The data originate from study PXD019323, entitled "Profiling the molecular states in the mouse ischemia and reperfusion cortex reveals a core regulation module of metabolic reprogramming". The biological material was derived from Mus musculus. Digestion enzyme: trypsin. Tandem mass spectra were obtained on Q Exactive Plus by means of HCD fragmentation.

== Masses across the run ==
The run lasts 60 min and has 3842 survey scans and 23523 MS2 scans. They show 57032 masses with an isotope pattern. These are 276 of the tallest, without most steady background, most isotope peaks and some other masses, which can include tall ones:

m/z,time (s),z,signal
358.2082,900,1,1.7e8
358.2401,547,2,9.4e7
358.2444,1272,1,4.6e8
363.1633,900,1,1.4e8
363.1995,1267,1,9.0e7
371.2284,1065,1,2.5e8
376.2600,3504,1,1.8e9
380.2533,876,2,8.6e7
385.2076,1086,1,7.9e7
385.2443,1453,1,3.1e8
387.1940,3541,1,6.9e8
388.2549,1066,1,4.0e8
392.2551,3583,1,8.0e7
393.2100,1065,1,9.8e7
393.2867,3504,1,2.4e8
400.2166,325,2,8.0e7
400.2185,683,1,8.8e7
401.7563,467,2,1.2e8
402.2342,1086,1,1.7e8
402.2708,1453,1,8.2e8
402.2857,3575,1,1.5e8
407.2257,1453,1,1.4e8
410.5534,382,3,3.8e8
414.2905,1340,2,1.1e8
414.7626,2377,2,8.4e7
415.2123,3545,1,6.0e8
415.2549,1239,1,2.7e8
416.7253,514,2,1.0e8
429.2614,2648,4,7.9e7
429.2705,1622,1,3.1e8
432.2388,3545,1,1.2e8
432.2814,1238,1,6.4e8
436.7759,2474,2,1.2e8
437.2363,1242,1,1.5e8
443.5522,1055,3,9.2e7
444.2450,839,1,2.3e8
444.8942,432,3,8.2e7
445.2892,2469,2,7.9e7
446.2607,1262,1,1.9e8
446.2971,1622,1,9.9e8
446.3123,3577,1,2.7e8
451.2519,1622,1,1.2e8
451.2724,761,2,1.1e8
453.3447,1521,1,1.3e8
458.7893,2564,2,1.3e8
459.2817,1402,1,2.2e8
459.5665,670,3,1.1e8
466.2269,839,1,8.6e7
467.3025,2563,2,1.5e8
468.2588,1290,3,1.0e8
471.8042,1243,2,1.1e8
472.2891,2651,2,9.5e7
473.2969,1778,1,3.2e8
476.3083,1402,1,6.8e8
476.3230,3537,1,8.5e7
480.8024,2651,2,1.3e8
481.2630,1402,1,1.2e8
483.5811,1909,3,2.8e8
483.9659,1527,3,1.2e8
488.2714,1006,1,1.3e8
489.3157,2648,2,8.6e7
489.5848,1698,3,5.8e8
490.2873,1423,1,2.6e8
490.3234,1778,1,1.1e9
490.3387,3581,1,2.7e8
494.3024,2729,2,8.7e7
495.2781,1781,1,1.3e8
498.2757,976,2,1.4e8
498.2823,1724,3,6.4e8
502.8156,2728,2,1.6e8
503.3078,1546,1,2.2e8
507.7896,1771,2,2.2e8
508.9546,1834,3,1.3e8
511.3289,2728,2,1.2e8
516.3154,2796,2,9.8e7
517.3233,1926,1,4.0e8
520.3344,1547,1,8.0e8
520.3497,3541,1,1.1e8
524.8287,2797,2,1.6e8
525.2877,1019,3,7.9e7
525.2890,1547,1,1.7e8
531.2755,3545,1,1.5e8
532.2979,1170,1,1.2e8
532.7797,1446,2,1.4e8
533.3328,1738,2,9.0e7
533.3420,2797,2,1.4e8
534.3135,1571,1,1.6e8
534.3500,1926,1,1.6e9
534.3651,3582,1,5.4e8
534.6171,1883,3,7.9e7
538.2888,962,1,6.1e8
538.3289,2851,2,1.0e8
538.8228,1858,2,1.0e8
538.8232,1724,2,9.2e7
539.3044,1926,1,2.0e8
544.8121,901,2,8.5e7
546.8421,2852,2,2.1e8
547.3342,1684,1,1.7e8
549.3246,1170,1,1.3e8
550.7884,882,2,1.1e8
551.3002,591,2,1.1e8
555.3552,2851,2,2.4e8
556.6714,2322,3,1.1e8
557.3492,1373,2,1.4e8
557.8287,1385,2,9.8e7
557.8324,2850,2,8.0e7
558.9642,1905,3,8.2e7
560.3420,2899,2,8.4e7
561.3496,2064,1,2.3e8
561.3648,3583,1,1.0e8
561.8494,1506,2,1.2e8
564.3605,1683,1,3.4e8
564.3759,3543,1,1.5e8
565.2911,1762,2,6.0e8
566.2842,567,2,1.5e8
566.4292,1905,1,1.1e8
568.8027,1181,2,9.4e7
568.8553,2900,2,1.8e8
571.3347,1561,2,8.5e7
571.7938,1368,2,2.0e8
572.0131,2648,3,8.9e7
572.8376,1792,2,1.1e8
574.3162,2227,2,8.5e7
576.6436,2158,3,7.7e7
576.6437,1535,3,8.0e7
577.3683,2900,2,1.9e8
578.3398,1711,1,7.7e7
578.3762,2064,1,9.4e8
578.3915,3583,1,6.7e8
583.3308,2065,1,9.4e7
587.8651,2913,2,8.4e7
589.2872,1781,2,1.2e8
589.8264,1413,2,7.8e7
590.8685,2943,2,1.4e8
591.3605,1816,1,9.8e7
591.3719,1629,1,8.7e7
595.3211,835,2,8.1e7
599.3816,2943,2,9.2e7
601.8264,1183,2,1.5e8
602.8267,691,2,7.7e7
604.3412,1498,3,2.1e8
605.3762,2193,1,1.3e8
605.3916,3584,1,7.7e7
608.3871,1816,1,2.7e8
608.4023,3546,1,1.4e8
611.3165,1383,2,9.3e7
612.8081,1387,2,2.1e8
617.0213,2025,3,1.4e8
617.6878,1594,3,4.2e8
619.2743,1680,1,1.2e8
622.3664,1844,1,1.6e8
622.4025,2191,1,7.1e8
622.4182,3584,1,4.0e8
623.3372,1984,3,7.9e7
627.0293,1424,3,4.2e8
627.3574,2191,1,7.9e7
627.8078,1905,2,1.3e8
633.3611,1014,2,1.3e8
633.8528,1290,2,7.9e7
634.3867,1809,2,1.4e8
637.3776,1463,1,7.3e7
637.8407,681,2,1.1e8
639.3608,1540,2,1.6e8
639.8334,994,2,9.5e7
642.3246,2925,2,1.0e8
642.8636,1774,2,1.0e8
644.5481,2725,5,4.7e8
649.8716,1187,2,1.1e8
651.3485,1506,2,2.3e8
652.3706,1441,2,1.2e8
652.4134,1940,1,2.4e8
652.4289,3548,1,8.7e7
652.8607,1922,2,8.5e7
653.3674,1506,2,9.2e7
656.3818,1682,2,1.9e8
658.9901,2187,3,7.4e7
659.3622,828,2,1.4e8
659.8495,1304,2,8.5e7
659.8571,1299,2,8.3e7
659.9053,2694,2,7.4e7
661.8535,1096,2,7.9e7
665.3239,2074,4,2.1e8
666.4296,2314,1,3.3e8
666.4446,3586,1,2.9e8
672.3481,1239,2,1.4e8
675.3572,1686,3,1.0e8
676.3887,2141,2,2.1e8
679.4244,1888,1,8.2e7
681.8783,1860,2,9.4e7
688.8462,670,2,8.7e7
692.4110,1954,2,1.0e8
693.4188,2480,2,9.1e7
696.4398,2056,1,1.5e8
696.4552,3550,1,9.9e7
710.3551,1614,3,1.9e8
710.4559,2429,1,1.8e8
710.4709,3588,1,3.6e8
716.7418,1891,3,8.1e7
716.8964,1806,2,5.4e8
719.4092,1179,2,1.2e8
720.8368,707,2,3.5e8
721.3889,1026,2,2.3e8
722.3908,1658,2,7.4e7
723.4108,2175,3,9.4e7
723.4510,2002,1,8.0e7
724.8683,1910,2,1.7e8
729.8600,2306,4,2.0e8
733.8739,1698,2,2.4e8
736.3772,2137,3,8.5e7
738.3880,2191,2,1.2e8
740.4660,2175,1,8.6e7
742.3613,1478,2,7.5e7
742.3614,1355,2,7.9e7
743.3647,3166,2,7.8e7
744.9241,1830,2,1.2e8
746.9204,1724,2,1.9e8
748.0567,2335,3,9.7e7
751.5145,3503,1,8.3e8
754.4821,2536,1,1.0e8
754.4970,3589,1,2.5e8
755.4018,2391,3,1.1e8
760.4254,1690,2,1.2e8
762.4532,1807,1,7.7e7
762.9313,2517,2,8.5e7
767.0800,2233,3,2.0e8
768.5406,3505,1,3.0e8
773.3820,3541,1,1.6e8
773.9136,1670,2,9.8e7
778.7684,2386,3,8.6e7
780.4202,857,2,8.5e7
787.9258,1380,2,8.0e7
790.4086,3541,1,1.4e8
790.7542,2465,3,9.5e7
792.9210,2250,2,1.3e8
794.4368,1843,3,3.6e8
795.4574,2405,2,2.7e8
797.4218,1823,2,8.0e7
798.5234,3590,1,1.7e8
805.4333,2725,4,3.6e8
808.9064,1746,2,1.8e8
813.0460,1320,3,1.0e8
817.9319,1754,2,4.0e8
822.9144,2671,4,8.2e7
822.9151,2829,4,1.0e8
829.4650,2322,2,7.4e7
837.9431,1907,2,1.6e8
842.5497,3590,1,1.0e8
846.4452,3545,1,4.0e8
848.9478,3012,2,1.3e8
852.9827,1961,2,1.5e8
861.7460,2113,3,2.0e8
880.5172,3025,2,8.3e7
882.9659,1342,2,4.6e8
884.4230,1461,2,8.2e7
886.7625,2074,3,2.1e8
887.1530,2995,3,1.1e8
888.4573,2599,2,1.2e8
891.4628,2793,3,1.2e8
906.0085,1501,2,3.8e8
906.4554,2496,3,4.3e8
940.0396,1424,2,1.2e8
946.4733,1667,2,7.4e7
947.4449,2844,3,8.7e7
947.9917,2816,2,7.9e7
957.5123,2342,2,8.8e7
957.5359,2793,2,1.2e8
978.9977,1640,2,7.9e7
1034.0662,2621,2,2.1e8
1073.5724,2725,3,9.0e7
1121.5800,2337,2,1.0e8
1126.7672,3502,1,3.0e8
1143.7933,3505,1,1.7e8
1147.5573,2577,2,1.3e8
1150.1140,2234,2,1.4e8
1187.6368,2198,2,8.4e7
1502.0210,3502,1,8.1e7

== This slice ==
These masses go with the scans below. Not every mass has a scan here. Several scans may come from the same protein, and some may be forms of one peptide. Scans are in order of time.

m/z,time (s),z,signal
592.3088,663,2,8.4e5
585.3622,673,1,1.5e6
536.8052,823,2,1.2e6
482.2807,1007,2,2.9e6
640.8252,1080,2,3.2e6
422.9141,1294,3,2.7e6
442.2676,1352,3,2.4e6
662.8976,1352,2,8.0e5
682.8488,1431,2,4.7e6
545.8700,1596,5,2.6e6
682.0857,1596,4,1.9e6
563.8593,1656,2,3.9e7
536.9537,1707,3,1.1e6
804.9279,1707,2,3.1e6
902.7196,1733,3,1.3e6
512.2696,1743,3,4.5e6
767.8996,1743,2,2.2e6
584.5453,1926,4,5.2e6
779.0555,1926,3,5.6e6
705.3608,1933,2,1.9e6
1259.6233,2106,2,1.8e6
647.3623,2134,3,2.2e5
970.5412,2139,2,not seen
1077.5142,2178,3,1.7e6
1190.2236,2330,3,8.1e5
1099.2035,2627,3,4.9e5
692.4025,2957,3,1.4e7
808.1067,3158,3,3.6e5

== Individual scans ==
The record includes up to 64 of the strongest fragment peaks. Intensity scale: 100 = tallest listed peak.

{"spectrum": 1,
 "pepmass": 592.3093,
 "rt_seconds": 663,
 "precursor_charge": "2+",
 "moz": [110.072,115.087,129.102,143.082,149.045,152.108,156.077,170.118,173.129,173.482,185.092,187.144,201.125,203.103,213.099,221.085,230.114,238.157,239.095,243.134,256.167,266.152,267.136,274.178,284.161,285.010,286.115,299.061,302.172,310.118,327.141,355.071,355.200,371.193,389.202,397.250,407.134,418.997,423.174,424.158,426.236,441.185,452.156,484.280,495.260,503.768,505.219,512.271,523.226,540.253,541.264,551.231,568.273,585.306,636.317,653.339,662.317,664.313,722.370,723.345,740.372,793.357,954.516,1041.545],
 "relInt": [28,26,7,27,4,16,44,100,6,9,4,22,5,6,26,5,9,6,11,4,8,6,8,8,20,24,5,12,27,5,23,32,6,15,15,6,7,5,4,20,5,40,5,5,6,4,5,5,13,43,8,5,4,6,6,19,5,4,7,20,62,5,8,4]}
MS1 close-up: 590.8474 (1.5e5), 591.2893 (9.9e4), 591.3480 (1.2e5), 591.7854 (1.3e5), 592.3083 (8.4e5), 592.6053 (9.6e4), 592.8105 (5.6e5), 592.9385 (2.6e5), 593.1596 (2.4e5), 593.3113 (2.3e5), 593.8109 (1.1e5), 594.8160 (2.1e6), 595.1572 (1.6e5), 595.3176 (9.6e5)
Best candidate: AASK(hib)SIVNNGH
Posterior probability: 90%
Fragment matches:
156.077 → y1
213.099 → y2
327.141 → y3
441.185 → y4
540.253 → y5
653.339 → y6
740.372 → y7
1041.545 → y9
143.082 → b2
230.114 → b3
310.118 → y3-NH3
423.174 → y4-H2O
424.158 → y4-NH3
523.226 → y5-NH3
636.317 → y6-NH3
722.370 → y7-H2O
723.345 → y7-NH3
512.271 → y9-H2O 2+
426.236 → b4-H2O
115.087 → a2
173.129 → int SI-CO
201.125 → int SI
274.178 → int SK(hib)-CO
284.161 → int SK(hib)-H2O
286.115 → int NNG
302.172 → int SK(hib)
371.193 → int SK(hib)S-H2O
389.202 → int SK(hib)S
110.072 → imm H

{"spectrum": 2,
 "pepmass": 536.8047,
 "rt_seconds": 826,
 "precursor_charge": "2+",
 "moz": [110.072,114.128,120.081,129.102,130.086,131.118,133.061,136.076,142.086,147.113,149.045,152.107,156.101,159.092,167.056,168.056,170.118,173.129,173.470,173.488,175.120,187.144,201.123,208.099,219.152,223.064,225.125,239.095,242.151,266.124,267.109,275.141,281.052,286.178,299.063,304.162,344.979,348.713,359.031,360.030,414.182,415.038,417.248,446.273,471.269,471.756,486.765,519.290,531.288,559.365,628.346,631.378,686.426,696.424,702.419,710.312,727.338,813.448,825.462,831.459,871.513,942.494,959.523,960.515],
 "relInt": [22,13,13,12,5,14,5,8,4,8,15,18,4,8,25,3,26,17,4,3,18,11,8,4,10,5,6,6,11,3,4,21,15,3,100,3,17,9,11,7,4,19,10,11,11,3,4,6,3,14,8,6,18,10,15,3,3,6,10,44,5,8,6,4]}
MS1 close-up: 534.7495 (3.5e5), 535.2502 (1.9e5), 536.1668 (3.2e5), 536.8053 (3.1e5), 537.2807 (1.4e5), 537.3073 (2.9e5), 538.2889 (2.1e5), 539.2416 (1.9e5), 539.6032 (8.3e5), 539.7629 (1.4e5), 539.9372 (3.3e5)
Best candidate: LQEAK(hib)LER
Posterior probability: 90%
Fragment matches:
175.120 → y1
304.162 → y2
417.248 → y3
631.378 → y4
702.419 → y5
831.459 → y6
959.523 → y7
242.151 → b2
813.448 → y6-H2O
942.494 → y7-NH3
225.125 → b2-NH3

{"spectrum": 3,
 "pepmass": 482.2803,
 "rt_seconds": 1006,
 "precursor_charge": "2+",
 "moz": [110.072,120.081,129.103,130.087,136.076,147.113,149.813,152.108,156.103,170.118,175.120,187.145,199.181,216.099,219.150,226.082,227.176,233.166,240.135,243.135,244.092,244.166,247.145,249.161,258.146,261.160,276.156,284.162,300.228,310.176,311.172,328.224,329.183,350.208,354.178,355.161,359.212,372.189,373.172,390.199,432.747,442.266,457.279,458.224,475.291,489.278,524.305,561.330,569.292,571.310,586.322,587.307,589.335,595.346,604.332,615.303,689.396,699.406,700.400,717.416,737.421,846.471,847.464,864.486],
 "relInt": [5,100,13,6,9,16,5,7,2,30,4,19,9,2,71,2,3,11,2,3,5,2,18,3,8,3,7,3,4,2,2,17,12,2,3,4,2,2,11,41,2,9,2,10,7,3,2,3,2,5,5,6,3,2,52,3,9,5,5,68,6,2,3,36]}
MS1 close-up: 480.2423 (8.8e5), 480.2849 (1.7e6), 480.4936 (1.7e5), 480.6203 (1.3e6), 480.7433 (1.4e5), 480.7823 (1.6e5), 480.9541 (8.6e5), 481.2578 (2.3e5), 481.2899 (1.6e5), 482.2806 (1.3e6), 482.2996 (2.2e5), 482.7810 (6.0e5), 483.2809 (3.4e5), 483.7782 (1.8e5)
Best candidate: VFLK(hib)NEK
Posterior probability: 90%
Fragment matches:
147.113 → y1
276.156 → y2
390.199 → y3
604.332 → y4
717.416 → y5
359.212 → y5 2+
864.486 → y6
432.747 → y6 2+
247.145 → b2
129.103 → y1-H2O
130.087 → y1-NH3
258.146 → y2-H2O
372.189 → y3-H2O
373.172 → y3-NH3
586.322 → y4-H2O
587.307 → y4-NH3
699.406 → y5-H2O
350.208 → y5-H2O 2+
846.471 → y6-H2O
847.464 → y6-NH3
219.150 → a2
216.099 → int NE-CO
226.082 → int NE-H2O
233.166 → int FL-CO
244.092 → int NE
261.160 → int FL
300.228 → int LK(hib)-CO
328.224 → int LK(hib)
329.183 → int K(hib)N
442.266 → int LK(hib)N
458.224 → int K(hib)NE
475.291 → int FLK(hib)
571.310 → int LK(hib)NE
589.335 → int FLK(hib)N
120.081 → imm F

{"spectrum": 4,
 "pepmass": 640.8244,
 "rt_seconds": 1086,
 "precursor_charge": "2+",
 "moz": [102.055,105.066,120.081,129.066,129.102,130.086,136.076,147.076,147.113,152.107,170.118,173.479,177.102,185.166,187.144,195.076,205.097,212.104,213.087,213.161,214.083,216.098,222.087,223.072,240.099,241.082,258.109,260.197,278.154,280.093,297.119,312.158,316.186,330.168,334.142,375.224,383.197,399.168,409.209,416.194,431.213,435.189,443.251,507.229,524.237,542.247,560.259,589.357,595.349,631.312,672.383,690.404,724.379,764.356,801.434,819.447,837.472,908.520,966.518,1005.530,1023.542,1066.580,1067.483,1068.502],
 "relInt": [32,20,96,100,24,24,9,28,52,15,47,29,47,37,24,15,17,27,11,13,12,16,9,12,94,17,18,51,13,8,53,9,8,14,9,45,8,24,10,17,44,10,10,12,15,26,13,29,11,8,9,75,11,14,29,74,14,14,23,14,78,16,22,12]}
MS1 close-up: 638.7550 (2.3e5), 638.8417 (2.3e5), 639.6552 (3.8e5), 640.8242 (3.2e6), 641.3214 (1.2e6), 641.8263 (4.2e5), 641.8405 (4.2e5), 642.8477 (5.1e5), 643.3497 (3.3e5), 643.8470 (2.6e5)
Best candidate: EQGFETK(hib)DIK
Posterior probability: 90%
Fragment matches:
147.113 → y1
260.197 → y2
375.224 → y3
589.357 → y4
690.404 → y5
819.447 → y6
966.518 → y7
1023.542 → y8
258.109 → b2
129.102 → y1-H2O
130.086 → y1-NH3
801.434 → y6-H2O
1005.530 → y8-H2O
240.099 → b2-H2O
241.082 → b2-NH3
297.119 → b3-H2O
102.055 → a1
177.102 → int GF-CO
205.097 → int GF
316.186 → int TK(hib)
330.168 → int K(hib)D
334.142 → int GFE
431.213 → int TK(hib)D
435.189 → int GFET
443.251 → int K(hib)DI
560.259 → int ETK(hib)D
120.081 → imm F

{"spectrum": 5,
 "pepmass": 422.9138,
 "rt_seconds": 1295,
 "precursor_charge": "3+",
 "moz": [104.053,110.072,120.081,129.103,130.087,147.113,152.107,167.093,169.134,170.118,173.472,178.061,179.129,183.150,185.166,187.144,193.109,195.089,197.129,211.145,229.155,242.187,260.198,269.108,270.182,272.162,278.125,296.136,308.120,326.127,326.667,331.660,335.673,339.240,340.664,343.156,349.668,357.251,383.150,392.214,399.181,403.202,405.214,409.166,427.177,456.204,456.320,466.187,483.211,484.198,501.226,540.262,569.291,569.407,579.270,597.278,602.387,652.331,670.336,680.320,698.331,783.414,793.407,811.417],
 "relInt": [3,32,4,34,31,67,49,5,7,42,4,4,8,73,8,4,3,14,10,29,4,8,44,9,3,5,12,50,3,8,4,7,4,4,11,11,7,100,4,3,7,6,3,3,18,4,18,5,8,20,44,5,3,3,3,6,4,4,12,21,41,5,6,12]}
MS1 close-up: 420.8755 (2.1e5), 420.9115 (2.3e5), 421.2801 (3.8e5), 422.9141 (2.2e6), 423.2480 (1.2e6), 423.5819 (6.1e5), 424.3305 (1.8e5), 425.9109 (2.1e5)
Best candidate: TGHMGK(hib)LVPLK
Posterior probability: 90%
Fragment matches:
147.113 → y1
260.198 → y2
357.251 → y3
179.129 → y3 2+
456.320 → y4
569.407 → y5
296.136 → b3
427.177 → b4
484.198 → b5
698.331 → b6
349.668 → b6 2+
811.417 → b7
129.103 → y1-H2O
130.087 → y1-NH3
242.187 → y2-H2O
339.240 → y3-H2O
278.125 → b3-H2O
409.166 → b4-H2O
466.187 → b5-H2O
680.320 → b6-H2O
340.664 → b6-H2O 2+
793.407 → b7-H2O
399.181 → a4
456.204 → a5
670.336 → a6
167.093 → int GH-CO
169.134 → int VP-CO
183.150 → int PL-CO
195.089 → int GH
197.129 → int VP
211.145 → int PL
269.108 → int HM
272.162 → int GK(hib)
326.127 → int GHM
383.150 → int GHMG
403.202 → int MGK(hib)
540.262 → int HMGK(hib)
104.053 → imm M
110.072 → imm H

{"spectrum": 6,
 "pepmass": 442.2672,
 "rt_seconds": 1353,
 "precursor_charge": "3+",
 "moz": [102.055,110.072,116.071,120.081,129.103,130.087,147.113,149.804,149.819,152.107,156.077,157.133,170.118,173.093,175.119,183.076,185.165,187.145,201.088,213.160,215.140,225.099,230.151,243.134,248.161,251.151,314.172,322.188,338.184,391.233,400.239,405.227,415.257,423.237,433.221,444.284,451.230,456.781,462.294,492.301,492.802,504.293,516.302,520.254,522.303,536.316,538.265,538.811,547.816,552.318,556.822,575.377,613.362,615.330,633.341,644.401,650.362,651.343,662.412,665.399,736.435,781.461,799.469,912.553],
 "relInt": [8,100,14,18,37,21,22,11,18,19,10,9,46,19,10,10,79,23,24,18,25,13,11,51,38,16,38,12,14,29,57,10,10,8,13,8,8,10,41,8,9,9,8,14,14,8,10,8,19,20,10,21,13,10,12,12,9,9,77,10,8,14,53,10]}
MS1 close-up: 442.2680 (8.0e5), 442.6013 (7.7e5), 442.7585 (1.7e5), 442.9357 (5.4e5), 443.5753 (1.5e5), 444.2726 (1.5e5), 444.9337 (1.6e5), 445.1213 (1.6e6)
Best candidate: VLEALHSIK(hib)TK
Posterior probability: 90%
Fragment matches:
147.113 → y1
248.161 → y2
462.294 → y3
575.377 → y4
662.412 → y5
799.469 → y6
400.239 → y6 2+
912.553 → y7
456.781 → y7 2+
492.301 → y8 2+
556.822 → y9 2+
613.362 → y10 2+
213.160 → b2
129.103 → y1-H2O
130.087 → y1-NH3
230.151 → y2-H2O
116.071 → y2-NH3 2+
444.284 → y3-H2O
644.401 → y5-H2O
781.461 → y6-H2O
391.233 → y6-H2O 2+
547.816 → y9-H2O 2+
185.165 → a2
173.093 → int EA-CO
183.076 → int EA-H2O
201.088 → int EA
215.140 → int LE-CO
225.099 → int HS
243.134 → int LE
251.151 → int LH
314.172 → int LEA
322.188 → int ALH
338.184 → int LHS
415.257 → int SIK(hib)
451.230 → int EALH
516.302 → int SIK(hib)T
552.318 → int HSIK(hib)
102.055 → imm E
110.072 → imm H
492.802 → y8 2+ isotope

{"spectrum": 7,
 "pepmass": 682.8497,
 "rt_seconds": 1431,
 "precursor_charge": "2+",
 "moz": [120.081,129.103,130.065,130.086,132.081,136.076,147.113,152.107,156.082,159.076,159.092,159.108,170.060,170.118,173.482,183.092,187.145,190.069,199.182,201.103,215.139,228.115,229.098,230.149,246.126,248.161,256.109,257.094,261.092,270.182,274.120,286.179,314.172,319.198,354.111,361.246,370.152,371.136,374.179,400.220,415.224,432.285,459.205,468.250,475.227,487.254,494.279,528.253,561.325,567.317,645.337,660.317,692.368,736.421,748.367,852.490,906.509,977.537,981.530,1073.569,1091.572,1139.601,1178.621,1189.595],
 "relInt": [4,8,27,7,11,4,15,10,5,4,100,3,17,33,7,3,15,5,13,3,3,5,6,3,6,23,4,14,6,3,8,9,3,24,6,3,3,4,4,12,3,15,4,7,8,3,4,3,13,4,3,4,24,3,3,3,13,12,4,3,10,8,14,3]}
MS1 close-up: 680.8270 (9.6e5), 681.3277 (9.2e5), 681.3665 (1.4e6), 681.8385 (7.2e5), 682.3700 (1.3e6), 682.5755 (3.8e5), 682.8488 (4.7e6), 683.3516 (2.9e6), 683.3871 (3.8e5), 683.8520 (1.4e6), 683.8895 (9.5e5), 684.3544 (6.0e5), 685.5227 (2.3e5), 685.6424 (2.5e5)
Best candidate: WSNAK(hib)MEIATK
Posterior probability: 90%
Fragment matches:
147.113 → y1
248.161 → y2
319.198 → y3
432.285 → y4
561.325 → y5
692.368 → y6
906.509 → y7
977.537 → y8
1091.572 → y9
1178.621 → y10
274.120 → b2
459.205 → b4
129.103 → y1-H2O
130.086 → y1-NH3
230.149 → y2-H2O
1073.569 → y9-H2O
256.109 → b2-H2O
370.152 → b3-H2O
371.136 → b3-NH3
246.126 → a2
261.092 → int ME
286.179 → int AK(hib)
314.172 → int EIA
400.220 → int NAK(hib)
475.227 → int K(hib)ME
487.254 → int SNAK(hib)
159.092 → imm W

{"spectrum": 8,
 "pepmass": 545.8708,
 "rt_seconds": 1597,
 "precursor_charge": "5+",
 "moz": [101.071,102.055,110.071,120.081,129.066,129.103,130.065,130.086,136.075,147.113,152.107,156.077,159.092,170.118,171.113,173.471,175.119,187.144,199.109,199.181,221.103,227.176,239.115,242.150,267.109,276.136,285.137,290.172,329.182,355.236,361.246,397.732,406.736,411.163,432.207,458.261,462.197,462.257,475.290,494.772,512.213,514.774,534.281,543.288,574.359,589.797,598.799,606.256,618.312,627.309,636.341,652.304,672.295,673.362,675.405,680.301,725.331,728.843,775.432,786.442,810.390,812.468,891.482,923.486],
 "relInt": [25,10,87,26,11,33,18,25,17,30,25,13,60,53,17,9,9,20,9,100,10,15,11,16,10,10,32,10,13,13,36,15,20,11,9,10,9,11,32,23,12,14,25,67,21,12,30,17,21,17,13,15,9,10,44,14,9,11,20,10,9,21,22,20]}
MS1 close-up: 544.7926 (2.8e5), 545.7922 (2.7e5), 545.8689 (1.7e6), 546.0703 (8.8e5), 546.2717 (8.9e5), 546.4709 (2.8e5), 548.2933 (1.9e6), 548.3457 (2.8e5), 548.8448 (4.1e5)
Best candidate: LIQFHFHWGSSDGQGSEHTVNK(hib)K
Posterior probability: 90%
Fragment matches:
147.113 → y1
361.246 → y2
475.290 → y3
574.359 → y4
675.405 → y5
812.468 → y6
406.736 → y6 2+
514.774 → y8 2+
543.288 → y9 2+
227.176 → b2
355.236 → b3
786.442 → b6
923.486 → b7
462.257 → b7 2+
627.309 → b10 2+
129.103 → y1-H2O
130.086 → y1-NH3
458.261 → y3-NH3
397.732 → y6-H2O 2+
534.281 → y9-H2O 2+
598.799 → y10-NH3 2+
618.312 → b10-H2O 2+
199.181 → a2
221.103 → int HT-H2O
239.115 → int HT
242.150 → int IQ
267.109 → int EH
276.136 → int QF
285.137 → int FH
329.182 → int NK(hib)
411.163 → int GSEH
432.207 → int FHF
101.071 → imm Q
102.055 → imm E
110.071 → imm H
120.081 → imm F
159.092 → imm W

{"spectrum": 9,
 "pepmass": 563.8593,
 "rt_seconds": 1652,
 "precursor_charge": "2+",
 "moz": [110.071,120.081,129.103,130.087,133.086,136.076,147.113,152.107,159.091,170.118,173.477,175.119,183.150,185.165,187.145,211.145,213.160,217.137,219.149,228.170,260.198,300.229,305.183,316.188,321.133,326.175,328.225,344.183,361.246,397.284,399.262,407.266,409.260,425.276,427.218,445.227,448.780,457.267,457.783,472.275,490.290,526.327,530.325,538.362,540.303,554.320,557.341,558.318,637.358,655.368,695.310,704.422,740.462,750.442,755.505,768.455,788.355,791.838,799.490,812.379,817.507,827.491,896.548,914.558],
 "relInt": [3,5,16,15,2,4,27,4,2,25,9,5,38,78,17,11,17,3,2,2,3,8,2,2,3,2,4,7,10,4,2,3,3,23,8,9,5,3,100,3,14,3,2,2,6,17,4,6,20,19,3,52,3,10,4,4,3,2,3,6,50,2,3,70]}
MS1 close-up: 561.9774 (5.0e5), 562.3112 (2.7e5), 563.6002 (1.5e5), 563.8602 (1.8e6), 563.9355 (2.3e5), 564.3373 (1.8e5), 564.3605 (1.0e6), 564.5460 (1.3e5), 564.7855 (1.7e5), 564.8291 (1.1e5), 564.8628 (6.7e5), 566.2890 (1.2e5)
Best candidate: LVPLK(hib)ETIK
Posterior probability: 90%
Fragment matches:
147.113 → y1
260.198 → y2
361.246 → y3
490.290 → y4
704.422 → y5
817.507 → y6
409.260 → y6 2+
914.558 → y7
457.783 → y7 2+
213.160 → b2
129.103 → y1-H2O
130.087 → y1-NH3
472.275 → y4-H2O
799.490 → y6-H2O
896.548 → y7-H2O
448.780 → y7-H2O 2+
185.165 → a2
183.150 → int PL-CO
211.145 → int PL
300.229 → int LK(hib)-CO
316.188 → int K(hib)E-CO
326.175 → int K(hib)E-H2O
328.225 → int LK(hib)
344.183 → int K(hib)E
425.276 → int PLK(hib)
427.218 → int K(hib)ET-H2O
445.227 → int K(hib)ET
457.267 → int LK(hib)E
554.320 → int PLK(hib)E
558.318 → int LK(hib)ET
655.368 → int PLK(hib)ET
768.455 → int PLK(hib)ETI

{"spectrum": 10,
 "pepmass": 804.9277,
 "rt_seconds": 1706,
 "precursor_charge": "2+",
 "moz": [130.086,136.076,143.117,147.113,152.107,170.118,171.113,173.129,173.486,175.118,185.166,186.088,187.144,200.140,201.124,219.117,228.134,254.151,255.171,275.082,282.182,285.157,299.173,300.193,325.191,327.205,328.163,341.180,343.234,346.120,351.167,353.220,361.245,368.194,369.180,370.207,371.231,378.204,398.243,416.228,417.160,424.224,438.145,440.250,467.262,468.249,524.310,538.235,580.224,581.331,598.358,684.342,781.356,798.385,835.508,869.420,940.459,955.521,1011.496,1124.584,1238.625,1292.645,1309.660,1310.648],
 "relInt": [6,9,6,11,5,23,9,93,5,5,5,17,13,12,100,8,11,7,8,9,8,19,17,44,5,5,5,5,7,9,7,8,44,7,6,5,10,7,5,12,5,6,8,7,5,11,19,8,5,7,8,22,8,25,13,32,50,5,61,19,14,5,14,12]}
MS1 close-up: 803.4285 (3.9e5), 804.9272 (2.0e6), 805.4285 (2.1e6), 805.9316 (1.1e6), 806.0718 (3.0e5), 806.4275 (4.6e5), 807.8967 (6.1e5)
Best candidate: SLVANLAAANC(cam)YK(hib)K
Posterior probability: 90%
Fragment matches:
147.113 → y1
361.245 → y2
524.310 → y3
684.342 → y4
798.385 → y5
869.420 → y6
940.459 → y7
1011.496 → y8
1124.584 → y9
1238.625 → y10
1309.660 → y11
201.124 → b2
300.193 → b3
371.231 → b4
598.358 → b6
130.086 → y1-NH3
343.234 → y2-H2O
781.356 → y5-NH3
1292.645 → y11-NH3
282.182 → b3-H2O
353.220 → b4-H2O
467.262 → b5-H2O
468.249 → b5-NH3
581.331 → b6-NH3
173.129 → a2
143.117 → int VA-CO
171.113 → int VA
186.088 → int AN
200.140 → int NL-CO
228.134 → int NL
275.082 → int NC(cam)
285.157 → int VAN
299.173 → int ANL
327.205 → int LAAA
328.163 → int AAAN
346.120 → int ANC(cam)
370.207 → int ANLA
378.204 → int YK(hib)
398.243 → int LVAN
417.160 → int AANC(cam)
438.145 → int NC(cam)Y
538.235 → int C(cam)YK(hib)
136.076 → imm Y

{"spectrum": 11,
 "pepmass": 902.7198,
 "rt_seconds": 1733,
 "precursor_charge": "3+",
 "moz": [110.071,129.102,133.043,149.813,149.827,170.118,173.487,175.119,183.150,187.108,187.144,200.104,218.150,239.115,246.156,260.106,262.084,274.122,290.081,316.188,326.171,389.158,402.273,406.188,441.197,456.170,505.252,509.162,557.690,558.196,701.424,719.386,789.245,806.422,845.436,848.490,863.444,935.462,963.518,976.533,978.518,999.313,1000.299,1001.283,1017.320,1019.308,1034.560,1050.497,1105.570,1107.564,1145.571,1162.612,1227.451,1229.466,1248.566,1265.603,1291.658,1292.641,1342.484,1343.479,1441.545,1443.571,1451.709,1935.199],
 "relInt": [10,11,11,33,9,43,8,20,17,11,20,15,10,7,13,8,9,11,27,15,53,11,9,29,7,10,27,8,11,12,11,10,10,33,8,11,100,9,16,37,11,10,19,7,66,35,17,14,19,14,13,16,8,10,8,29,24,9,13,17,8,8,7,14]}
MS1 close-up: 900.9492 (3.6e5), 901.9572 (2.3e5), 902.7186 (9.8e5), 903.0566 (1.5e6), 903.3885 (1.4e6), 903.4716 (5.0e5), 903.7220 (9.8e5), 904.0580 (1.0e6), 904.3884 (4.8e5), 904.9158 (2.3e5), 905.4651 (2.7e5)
Best candidate: HTGC(cam)C(cam)GDNDPIDVC(cam)EIGSK(hib)VC(cam)AR
Posterior probability: 90%
Fragment matches:
175.119 → y1
246.156 → y2
406.188 → y3
505.252 → y4
719.386 → y5
806.422 → y6
863.444 → y7
976.533 → y8
1105.570 → y9
1265.603 → y10
239.115 → b2
456.170 → b4
1017.320 → b9
509.162 → b9 2+
557.690 → b10 2+
1227.451 → b11
1342.484 → b12
1441.545 → b13
389.158 → y3-NH3
845.436 → y7-H2O
1248.566 → y10-NH3
999.313 → b9-H2O
1000.299 → b9-NH3
260.106 → int VC(cam)
262.084 → int C(cam)E-CO
290.081 → int C(cam)E
326.171 → int DPI
441.197 → int DPID
110.071 → imm H
133.043 → imm C(cam)
558.196 → b10 2+ isotope
1343.479 → b12 isotope

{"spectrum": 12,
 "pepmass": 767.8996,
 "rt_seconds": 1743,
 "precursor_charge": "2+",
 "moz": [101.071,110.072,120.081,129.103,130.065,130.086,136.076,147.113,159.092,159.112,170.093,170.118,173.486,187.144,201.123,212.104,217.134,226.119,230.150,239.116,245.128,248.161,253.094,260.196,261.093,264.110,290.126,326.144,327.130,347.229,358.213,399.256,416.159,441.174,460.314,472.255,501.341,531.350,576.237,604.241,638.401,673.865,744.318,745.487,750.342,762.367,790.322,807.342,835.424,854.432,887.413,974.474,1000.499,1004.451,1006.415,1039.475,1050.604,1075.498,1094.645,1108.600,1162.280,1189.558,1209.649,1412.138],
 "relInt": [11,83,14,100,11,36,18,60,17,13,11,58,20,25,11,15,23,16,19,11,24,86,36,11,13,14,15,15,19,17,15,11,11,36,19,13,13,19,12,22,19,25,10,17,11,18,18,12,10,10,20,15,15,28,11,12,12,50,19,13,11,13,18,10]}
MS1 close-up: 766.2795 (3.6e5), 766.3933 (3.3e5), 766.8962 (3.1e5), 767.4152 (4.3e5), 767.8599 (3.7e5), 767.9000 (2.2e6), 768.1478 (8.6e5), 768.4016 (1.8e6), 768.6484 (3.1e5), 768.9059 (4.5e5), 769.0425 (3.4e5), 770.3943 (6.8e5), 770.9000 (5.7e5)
Best candidate: STHDYWK(hib)ALVTK
Posterior probability: 90%
Fragment matches:
147.113 → y1
248.161 → y2
347.229 → y3
460.314 → y4
531.350 → y5
745.487 → y6
1094.645 → y8
1209.649 → y9
673.865 → y10 2+
326.144 → b3
441.174 → b4
604.241 → b5
790.322 → b6
1004.451 → b7
1075.498 → b8
129.103 → y1-H2O
130.086 → y1-NH3
230.150 → y2-H2O
201.123 → int VT
239.116 → int TH
253.094 → int HD
416.159 → int HDY
472.255 → int WK(hib)A
110.072 → imm H
136.076 → imm Y
159.092 → imm W

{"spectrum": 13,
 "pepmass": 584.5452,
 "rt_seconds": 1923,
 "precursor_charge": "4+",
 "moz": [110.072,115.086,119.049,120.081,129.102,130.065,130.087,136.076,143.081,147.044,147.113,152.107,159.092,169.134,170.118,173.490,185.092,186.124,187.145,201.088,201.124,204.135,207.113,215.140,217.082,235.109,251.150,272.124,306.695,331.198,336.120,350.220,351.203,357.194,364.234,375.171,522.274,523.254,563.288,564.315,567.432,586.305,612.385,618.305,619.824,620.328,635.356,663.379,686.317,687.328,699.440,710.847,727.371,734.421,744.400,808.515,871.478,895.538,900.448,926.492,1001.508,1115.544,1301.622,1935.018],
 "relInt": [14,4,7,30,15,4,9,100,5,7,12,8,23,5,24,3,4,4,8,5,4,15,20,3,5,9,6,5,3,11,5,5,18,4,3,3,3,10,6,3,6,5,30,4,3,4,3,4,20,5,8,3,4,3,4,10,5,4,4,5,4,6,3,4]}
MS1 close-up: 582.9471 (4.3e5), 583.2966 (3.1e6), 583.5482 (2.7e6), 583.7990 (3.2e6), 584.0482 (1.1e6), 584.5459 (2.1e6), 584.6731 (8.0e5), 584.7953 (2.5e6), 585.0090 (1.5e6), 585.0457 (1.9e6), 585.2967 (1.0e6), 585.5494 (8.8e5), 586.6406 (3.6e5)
Best candidate: YAAELHLVHWNTK(hib)YGDFGK
Posterior probability: 90%
Fragment matches:
147.113 → y1
204.135 → y2
351.203 → y3
523.254 → y5
686.317 → y6
900.448 → y7
1115.544 → y9
1301.622 → y10
235.109 → b2
129.102 → y1-H2O
130.087 → y1-NH3
186.124 → y2-H2O
207.113 → a2
115.086 → int AA-CO
143.081 → int AA
201.088 → int AE
251.150 → int LH
272.124 → int AAE
336.120 → int YGD
350.220 → int HLV
364.234 → int LHL
110.072 → imm H
120.081 → imm F
136.076 → imm Y
159.092 → imm W

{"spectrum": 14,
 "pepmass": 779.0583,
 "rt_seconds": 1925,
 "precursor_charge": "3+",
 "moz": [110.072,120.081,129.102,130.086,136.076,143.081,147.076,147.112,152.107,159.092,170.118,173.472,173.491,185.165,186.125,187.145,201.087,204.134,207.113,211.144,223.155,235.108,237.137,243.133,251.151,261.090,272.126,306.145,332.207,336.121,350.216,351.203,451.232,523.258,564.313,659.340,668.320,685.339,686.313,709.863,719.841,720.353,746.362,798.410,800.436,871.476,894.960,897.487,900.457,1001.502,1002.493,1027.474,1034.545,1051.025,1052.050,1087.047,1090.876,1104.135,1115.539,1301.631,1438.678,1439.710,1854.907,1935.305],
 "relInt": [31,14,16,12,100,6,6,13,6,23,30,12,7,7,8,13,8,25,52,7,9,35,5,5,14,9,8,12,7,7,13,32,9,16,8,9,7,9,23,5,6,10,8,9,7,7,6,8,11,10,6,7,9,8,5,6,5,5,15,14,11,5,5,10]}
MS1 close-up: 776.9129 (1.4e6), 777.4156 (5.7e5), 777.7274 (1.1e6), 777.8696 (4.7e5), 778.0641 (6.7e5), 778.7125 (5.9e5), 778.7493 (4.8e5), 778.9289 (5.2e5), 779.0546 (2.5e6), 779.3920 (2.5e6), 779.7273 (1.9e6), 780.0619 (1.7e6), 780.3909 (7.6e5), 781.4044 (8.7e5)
Same neutral mass as scan 13, at another charge and at about the same time. Recurring here: scan 13's y1, y2, y3, y5, y6, y7, y9 and y10.
Best candidate: YAAELHLVHWNTK(hib)YGDFGK
Posterior probability: 90%
Fragment matches:
147.112 → y1
204.134 → y2
351.203 → y3
523.258 → y5
686.313 → y6
900.457 → y7
1001.502 → y8
1115.539 → y9
1301.631 → y10
1438.678 → y11
719.841 → y11 2+
1051.025 → y17 2+
235.108 → b2
306.145 → b3
685.339 → b6
798.410 → b7
897.487 → b8
1034.545 → b9
129.102 → y1-H2O
130.086 → y1-NH3
186.125 → y2-H2O
207.113 → a2
143.081 → int AA
201.087 → int AE
223.155 → int LH-CO
237.137 → int VH
243.133 → int EL
251.151 → int LH
272.126 → int AAE
336.121 → int YGD
451.232 → int AELH
110.072 → imm H
120.081 → imm F
136.076 → imm Y
159.092 → imm W

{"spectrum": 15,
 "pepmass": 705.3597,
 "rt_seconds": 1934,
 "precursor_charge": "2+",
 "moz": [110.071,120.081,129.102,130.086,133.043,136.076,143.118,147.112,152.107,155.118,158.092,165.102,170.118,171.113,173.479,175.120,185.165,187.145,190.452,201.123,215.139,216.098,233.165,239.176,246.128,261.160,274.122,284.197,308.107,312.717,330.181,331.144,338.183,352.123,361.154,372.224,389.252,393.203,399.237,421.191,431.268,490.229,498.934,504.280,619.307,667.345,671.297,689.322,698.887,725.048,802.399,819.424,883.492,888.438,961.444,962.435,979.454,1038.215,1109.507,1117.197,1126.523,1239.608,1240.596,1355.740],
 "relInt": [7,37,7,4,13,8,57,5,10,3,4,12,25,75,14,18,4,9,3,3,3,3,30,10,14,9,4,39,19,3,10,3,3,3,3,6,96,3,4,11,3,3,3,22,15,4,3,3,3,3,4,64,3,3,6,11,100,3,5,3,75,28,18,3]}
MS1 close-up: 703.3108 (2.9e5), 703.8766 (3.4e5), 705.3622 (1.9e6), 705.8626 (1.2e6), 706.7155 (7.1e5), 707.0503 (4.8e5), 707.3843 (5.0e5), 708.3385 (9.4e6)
Best candidate: AVLFC(cam)LSDDK(hib)R
Posterior probability: 90%
Fragment matches:
175.120 → y1
389.252 → y2
504.280 → y3
619.307 → y4
819.424 → y6
979.454 → y7
490.229 → y7 2+
1126.523 → y8
1239.608 → y9
171.113 → b2
284.197 → b3
431.268 → b4
158.092 → y1-NH3
372.224 → y2-NH3
802.399 → y6-NH3
961.444 → y7-H2O
962.435 → y7-NH3
888.438 → b8-H2O
143.118 → a2
201.123 → int LS
233.165 → int LF-CO
246.128 → int C(cam)L-CO
261.160 → int LF
274.122 → int C(cam)L
308.107 → int FC(cam)
361.154 → int C(cam)LS
421.191 → int LFC(cam)
120.081 → imm F
133.043 → imm C(cam)

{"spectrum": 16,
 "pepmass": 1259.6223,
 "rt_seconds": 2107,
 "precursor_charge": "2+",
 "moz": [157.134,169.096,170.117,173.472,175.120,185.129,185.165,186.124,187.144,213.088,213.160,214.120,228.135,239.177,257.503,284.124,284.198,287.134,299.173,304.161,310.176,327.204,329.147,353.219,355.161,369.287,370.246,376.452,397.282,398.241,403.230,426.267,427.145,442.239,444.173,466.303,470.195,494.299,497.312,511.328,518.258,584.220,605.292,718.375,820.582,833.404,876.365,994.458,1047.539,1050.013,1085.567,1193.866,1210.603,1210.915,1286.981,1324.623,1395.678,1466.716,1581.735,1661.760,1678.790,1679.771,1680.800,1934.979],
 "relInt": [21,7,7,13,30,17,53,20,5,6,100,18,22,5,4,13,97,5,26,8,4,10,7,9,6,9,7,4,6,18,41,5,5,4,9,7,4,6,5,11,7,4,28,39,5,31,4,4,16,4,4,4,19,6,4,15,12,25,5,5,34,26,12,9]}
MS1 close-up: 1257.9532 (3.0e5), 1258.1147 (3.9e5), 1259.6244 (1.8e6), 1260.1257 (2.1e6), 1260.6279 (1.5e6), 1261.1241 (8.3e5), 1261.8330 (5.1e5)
Best candidate: VIAINVDDPDAANYK(hib)DISDVER
Posterior probability: 90%
Fragment matches:
175.120 → y1
304.161 → y2
403.230 → y3
518.258 → y4
605.292 → y5
718.375 → y6
833.404 → y7
1047.539 → y8
1210.603 → y9
1395.678 → y11
1466.716 → y12
1581.735 → y13
1678.790 → y14
213.160 → b2
284.198 → b3
397.282 → b4
511.328 → b5
287.134 → y2-NH3
1661.760 → y14-NH3
494.299 → b5-NH3
185.165 → a2
369.287 → a4
157.134 → int IA-CO
185.129 → int IA
186.124 → int NV-CO
213.088 → int DP
214.120 → int NV
228.135 → int IN
284.124 → int PDA
299.173 → int AIN
327.204 → int INV
329.147 → int NVD
355.161 → int PDAA
398.241 → int AINV
444.173 → int NVDD

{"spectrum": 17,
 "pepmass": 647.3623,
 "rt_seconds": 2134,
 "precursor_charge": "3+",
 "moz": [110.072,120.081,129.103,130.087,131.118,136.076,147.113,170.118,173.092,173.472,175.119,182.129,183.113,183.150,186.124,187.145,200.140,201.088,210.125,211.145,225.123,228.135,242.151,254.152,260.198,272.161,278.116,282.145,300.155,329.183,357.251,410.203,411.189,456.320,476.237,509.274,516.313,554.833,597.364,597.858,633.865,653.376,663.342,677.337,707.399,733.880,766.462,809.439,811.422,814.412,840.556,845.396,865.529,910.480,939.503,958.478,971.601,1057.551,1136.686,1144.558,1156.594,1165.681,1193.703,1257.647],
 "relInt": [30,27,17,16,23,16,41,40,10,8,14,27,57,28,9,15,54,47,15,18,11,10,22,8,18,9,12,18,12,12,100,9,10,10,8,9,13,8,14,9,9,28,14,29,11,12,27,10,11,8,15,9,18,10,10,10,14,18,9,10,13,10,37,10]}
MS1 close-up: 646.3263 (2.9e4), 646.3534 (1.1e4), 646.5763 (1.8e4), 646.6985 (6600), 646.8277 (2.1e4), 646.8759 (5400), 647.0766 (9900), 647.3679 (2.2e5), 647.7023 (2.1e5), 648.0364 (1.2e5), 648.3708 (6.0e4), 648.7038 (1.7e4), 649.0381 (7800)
Compared with scan 5, the neutral mass is about 673.35 Da heavier. Shared peaks include that scan's y1, y2, y3 and y4.
Best candidate: QVAEVFTGHMGK(hib)LVPLK
Posterior probability: 90%
Fragment matches:
147.113 → y1
260.198 → y2
357.251 → y3
456.320 → y4
840.556 → y7
971.601 → y8
554.833 → y9 2+
1165.681 → y10
633.865 → y11 2+
707.399 → y12 2+
228.135 → b2
129.103 → y1-H2O
130.087 → y1-NH3
210.125 → b2-H2O
282.145 → b3-NH3
410.203 → b4-H2O
411.189 → b4-NH3
509.274 → b5-H2O
814.412 → b8-H2O
476.237 → b9-H2O 2+
677.337 → b12-H2O 2+
733.880 → b13-H2O 2+
200.140 → a2
173.092 → int AE-CO
183.150 → int PL-CO
201.088 → int AE
211.145 → int PL
272.161 → int GK(hib)
300.155 → int VAE
110.072 → imm H
120.081 → imm F

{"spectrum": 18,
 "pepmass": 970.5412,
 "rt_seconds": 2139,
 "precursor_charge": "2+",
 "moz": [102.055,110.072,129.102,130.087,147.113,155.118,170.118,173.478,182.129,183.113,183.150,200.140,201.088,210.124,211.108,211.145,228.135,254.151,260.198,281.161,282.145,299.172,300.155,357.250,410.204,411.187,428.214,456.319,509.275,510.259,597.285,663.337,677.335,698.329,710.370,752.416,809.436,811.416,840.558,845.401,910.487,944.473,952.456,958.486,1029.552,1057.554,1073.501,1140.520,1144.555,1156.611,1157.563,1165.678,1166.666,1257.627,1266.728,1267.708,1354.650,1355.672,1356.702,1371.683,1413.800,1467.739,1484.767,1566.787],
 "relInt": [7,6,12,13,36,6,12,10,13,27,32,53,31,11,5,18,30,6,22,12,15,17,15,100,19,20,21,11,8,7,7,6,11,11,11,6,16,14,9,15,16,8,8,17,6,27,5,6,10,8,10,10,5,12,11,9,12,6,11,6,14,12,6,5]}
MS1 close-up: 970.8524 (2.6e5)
Same neutral mass as scan 17, at another charge and at about the same time. Recurring here: that scan's b2, y1, y2, y3, y4, y7 and y10.
Best candidate: QVAEVFTGHMGK(hib)LVPLK
Posterior probability: 90%
Fragment matches:
147.113 → y1
260.198 → y2
357.250 → y3
456.319 → y4
840.558 → y7
1165.678 → y10
1266.728 → y11
1413.800 → y12
228.135 → b2
299.172 → b3
428.214 → b4
1371.683 → b12
1484.767 → b13
129.102 → y1-H2O
130.087 → y1-NH3
210.124 → b2-H2O
211.108 → b2-NH3
281.161 → b3-H2O
282.145 → b3-NH3
410.204 → b4-H2O
411.187 → b4-NH3
509.275 → b5-H2O
510.259 → b5-NH3
952.456 → b9-NH3
1140.520 → b11-NH3
1354.650 → b12-NH3
677.335 → b12-H2O 2+
1467.739 → b13-NH3
200.140 → a2
183.150 → int PL-CO
201.088 → int AE
211.145 → int PL
300.155 → int VAE
102.055 → imm E
110.072 → imm H

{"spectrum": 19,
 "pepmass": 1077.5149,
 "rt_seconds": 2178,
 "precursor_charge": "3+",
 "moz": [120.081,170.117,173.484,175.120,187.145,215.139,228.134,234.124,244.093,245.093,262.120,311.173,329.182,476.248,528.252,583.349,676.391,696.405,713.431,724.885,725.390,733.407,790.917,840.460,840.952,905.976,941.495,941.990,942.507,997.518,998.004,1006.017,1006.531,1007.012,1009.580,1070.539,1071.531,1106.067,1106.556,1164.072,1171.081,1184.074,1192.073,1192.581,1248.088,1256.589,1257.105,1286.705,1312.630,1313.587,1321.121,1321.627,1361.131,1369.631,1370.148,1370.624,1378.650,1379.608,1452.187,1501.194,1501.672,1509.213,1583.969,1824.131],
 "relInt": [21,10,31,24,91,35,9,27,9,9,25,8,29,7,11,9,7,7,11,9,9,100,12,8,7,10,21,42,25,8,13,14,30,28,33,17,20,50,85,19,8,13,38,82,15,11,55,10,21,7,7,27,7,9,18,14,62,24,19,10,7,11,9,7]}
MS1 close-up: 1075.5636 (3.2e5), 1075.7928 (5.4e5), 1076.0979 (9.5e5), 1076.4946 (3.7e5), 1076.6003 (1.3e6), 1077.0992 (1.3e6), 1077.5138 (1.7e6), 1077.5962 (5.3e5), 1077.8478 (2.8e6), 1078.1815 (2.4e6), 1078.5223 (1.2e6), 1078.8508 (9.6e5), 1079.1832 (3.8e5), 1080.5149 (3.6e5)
Best candidate: TLNFNEEGDAEEAMVDNWRPAQPLK(hib)NR
Posterior probability: 85%
Could also be: something unlisted (15%)
Fragment matches:
175.120 → y1
713.431 → y5
1009.580 → y8
583.349 → y9 2+
676.391 → y10 2+
733.407 → y11 2+
790.917 → y12 2+
840.460 → y13 2+
905.976 → y14 2+
941.495 → y15 2+
1006.017 → y16 2+
1070.539 → y17 2+
1106.067 → y18 2+
1192.073 → y20 2+
1256.589 → y21 2+
1321.121 → y22 2+
215.139 → b2
329.182 → b3
476.248 → b4
696.405 → y5-NH3
724.885 → y11-NH3 2+
997.518 → y16-NH3 2+
1248.088 → y21-NH3 2+
1312.630 → y22-NH3 2+
1369.631 → y23-NH3 2+
311.173 → b3-H2O
187.145 → a2
228.134 → int LN
234.124 → int NF-CO
244.093 → int NE
262.120 → int NF
120.081 → imm F
725.390 → y11-NH3 2+ isotope
941.990 → y15 2+ isotope
1192.581 → y20 2+ isotope

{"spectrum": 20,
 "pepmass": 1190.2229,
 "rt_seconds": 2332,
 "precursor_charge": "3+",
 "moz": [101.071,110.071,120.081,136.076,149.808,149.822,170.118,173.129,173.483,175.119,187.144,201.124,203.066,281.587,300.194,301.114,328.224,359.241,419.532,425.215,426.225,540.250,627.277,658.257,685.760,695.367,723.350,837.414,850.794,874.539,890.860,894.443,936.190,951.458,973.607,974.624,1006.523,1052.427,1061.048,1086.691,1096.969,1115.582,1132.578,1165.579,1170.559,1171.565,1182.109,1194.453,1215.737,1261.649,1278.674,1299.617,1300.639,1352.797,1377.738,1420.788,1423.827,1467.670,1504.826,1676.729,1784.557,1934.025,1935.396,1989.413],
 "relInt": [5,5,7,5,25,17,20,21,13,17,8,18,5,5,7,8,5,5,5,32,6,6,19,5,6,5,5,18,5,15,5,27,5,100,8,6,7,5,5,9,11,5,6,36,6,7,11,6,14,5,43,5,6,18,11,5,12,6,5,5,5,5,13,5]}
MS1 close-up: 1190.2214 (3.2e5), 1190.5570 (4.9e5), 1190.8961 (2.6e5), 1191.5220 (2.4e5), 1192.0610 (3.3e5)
Best candidate: SIVNN(deam)GHSFNVEFDDSQDNAVLK(hib)GGPLSDSYR
Posterior probability: 35%
Could also be: SIVN(deam)NGHSFNVEFDDSQDNAVLK(hib)GGPLSDSYR (5%); something unlisted (60%)
Fragment matches, taking the likeliest candidate:
175.119 → y1
425.215 → y3
540.250 → y4
627.277 → y5
837.414 → y7
894.443 → y8
951.458 → y9
1165.579 → y10
1278.674 → y11
1377.738 → y12
201.124 → b2
300.194 → b3
723.350 → b7
1170.559 → b11
1299.617 → b12
1676.729 → b15
1261.649 → y11-NH3
1052.427 → b19-NH3 2+
173.129 → a2
203.066 → int DS
301.114 → int DNA
328.224 → int LK(hib)
101.071 → imm Q
110.071 → imm H
120.081 → imm F
136.076 → imm Y
1171.565 → b11 isotope

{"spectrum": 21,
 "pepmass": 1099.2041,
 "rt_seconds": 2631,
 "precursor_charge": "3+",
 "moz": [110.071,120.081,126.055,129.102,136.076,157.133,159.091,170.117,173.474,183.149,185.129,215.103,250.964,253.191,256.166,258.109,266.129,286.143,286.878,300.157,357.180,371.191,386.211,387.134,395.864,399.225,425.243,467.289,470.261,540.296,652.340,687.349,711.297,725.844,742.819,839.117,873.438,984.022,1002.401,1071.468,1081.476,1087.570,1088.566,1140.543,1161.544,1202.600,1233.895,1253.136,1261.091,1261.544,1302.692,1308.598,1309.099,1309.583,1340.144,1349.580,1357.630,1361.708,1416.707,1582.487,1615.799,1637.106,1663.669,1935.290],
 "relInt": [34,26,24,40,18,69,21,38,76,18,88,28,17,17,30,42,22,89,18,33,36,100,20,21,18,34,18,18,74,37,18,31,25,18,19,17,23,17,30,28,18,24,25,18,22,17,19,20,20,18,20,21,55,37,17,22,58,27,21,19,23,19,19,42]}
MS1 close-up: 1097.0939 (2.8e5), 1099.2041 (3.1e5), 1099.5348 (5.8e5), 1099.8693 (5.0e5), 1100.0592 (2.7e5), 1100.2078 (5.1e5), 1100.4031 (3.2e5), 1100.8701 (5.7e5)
Best candidate: AIVDALPPPC(cam)ESAC(cam)SLPTDVDK(hib)WFHQQK
Posterior probability: 40%
Could also be: something unlisted (60%)
Fragment matches:
873.438 → y6
1087.570 → y7
1202.600 → y8
1416.707 → y10
1308.598 → y21 2+
185.129 → b2
399.225 → b4
470.261 → b5
129.102 → y1-H2O
157.133 → a2
300.157 → int DAL
387.134 → int PC(cam)E
110.071 → imm H
120.081 → imm F
159.091 → imm W
1088.566 → y7 isotope
1309.099 → y21 2+ isotope

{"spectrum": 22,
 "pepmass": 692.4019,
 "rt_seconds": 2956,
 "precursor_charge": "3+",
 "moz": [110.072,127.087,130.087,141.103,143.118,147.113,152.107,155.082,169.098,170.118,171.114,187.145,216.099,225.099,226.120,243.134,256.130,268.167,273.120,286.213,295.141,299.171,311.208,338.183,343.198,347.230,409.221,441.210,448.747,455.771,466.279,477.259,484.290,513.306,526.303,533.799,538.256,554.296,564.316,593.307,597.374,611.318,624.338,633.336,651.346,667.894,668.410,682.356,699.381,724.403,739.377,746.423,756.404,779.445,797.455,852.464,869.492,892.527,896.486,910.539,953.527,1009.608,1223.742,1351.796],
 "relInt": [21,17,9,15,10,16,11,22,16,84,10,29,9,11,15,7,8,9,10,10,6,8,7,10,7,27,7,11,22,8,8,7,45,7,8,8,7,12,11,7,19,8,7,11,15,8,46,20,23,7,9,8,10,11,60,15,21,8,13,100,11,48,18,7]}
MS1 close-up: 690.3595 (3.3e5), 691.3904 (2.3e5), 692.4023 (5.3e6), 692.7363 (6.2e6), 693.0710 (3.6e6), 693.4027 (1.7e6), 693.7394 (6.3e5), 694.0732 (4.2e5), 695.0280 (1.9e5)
Best candidate: IGPASQGLQK(hib)VLEALHSIK
Posterior probability: 90%
Fragment matches:
147.113 → y1
347.230 → y3
484.290 → y4
597.374 → y5
668.410 → y6
797.455 → y7
910.539 → y8
455.771 → y8 2+
1009.608 → y9
1223.742 → y10
1351.796 → y11
171.114 → b2
268.167 → b3
554.296 → b6
611.318 → b7
724.403 → b8
852.464 → b9
533.799 → b10 2+
130.087 → y1-NH3
466.279 → y4-H2O
779.445 → y7-H2O
892.527 → y8-H2O
667.894 → y11-NH3 2+
593.307 → b7-H2O
143.118 → a2
526.303 → a6
127.087 → int GP-CO
141.103 → int PA-CO
155.082 → int GP
169.098 → int PA
216.099 → int SQ
225.099 → int HS
226.120 → int GPA
243.134 → int LE
256.130 → int PAS
273.120 → int SQG
299.171 → int QGL
338.183 → int LHS
343.198 → int QK(hib)
409.221 → int ALHS
441.210 → int PASQG
513.306 → int GLQK(hib)
110.072 → imm H

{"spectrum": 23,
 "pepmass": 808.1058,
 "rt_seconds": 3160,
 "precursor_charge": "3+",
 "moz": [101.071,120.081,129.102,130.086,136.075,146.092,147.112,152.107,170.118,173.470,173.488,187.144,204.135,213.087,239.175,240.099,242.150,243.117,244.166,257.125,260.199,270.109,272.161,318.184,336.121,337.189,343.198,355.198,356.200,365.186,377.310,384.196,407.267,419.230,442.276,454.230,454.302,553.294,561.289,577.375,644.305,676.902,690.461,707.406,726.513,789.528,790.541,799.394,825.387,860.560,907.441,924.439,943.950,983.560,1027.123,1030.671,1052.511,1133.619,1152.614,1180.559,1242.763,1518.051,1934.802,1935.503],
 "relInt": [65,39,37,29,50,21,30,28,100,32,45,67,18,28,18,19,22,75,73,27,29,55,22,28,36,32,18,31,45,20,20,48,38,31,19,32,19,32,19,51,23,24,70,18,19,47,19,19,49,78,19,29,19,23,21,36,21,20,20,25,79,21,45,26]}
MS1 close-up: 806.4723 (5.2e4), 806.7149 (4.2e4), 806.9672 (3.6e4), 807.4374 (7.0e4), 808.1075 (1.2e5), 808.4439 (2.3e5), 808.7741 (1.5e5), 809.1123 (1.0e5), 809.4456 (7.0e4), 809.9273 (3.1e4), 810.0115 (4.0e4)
Best candidate: YGDFGK(hib)AVQQPDGLAVLGIFLK
Posterior probability: 85%
Could also be: something unlisted (15%)
Fragment matches:
147.112 → y1
260.199 → y2
407.267 → y3
204.135 → y3 2+
577.375 → y5
690.461 → y6
789.528 → y7
860.560 → y8
1030.671 → y10
1242.763 → y12
336.121 → b3
825.387 → b7
924.439 → b8
1052.511 → b9
1180.559 → b10
129.102 → y1-H2O
130.086 → y1-NH3
676.902 → y13-H2O 2+
242.150 → int GLA
270.109 → int PDG
318.184 → int GIF
343.198 → int GK(hib)A
419.230 → int FGK(hib)
454.230 → int PDGLA
101.071 → imm Q
120.081 → imm F
136.075 → imm Y

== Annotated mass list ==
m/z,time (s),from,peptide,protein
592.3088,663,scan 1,AASK(hib)SIVNNGH,Ca2
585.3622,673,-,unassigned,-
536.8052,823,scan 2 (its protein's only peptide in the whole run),LQEAK(hib)LER,Jakmip1 (rests on one peptide)
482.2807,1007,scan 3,VFLK(hib)NEK,Ppa1
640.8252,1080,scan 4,EQGFETK(hib)DIK,Adk
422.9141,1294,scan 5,TGHMGK(hib)LVPLK,Atp5f1b
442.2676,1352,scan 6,VLEALHSIK(hib)TK,Ca2
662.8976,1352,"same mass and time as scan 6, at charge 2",VLEALHSIK(hib)TK,Ca2
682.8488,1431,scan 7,WSNAK(hib)MEIATK,Ppa1
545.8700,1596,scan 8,LIQFHFHWGSSDGQGSEHTVNK(hib)K,Ca2
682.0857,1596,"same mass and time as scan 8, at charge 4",LIQFHFHWGSSDGQGSEHTVNK(hib)K,Ca2
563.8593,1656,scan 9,LVPLK(hib)ETIK,Atp5f1b
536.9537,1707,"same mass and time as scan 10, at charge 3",SLVANLAAANC(cam)YK(hib)K,Adk
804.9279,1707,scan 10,SLVANLAAANC(cam)YK(hib)K,Adk
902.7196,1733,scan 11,HTGC(cam)C(cam)GDNDPIDVC(cam)EIGSK(hib)VC(cam)AR,Ppa1
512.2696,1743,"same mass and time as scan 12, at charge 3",STHDYWK(hib)ALVTK,Ppa1
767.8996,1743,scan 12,STHDYWK(hib)ALVTK,Ppa1
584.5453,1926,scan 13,YAAELHLVHWNTK(hib)YGDFGK,Ca2
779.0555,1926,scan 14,YAAELHLVHWNTK(hib)YGDFGK,Ca2
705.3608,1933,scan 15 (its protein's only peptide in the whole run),AVLFC(cam)LSDDK(hib)R,Cfl2 (rests on one peptide)
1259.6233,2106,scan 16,VIAINVDDPDAANYK(hib)DISDVER,Ppa1
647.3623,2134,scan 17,QVAEVFTGHMGK(hib)LVPLK,Atp5f1b
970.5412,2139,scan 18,QVAEVFTGHMGK(hib)LVPLK,Atp5f1b
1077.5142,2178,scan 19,TLNFNEEGDAEEAMVDNWRPAQPLK(hib)NR,Ca2
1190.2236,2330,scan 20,SIVNN(deam)GHSFNVEFDDSQDNAVLK(hib)GGPLSDSYR (only a guess),"Ca2, if the peptide is right"
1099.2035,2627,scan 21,AIVDALPPPC(cam)ESAC(cam)SLPTDVDK(hib)WFHQQK (only a guess),"Ppa1, if the peptide is right"
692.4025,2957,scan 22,IGPASQGLQK(hib)VLEALHSIK,Ca2
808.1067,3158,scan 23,YGDFGK(hib)AVQQPDGLAVLGIFLK,Ca2

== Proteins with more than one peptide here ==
- Scans 1, 6, 8, 13, 14, 19, 22 and 23: 7 peptides of Carbonic anhydrase 2 (Ca2, P00920). These scans cover residues 54-64, 90-112, 114-169 and 227-253 of its 260 residues. Scan 20 may belong here too.
- Scans 3, 7, 11, 12 and 16: 5 peptides of Inorganic pyrophosphatase (Ppa1, Q9D819). These scans cover residues 19-25, 53-63, 110-132, 156-177 and 222-233 of its 289 residues. Scan 21 may belong here too.
- Scans 4 and 10: 2 peptides of Adenosine kinase (Adk, P55264). These scans cover residues 149-162 and 249-258 of its 361 residues.
- Scans 5, 9, 17 and 18: 3 peptides of ATP synthase F(1) complex catalytic subunit beta, mitochondrial (Atp5f1b, P56480). These scans cover residues 469-489 of its 529 residues.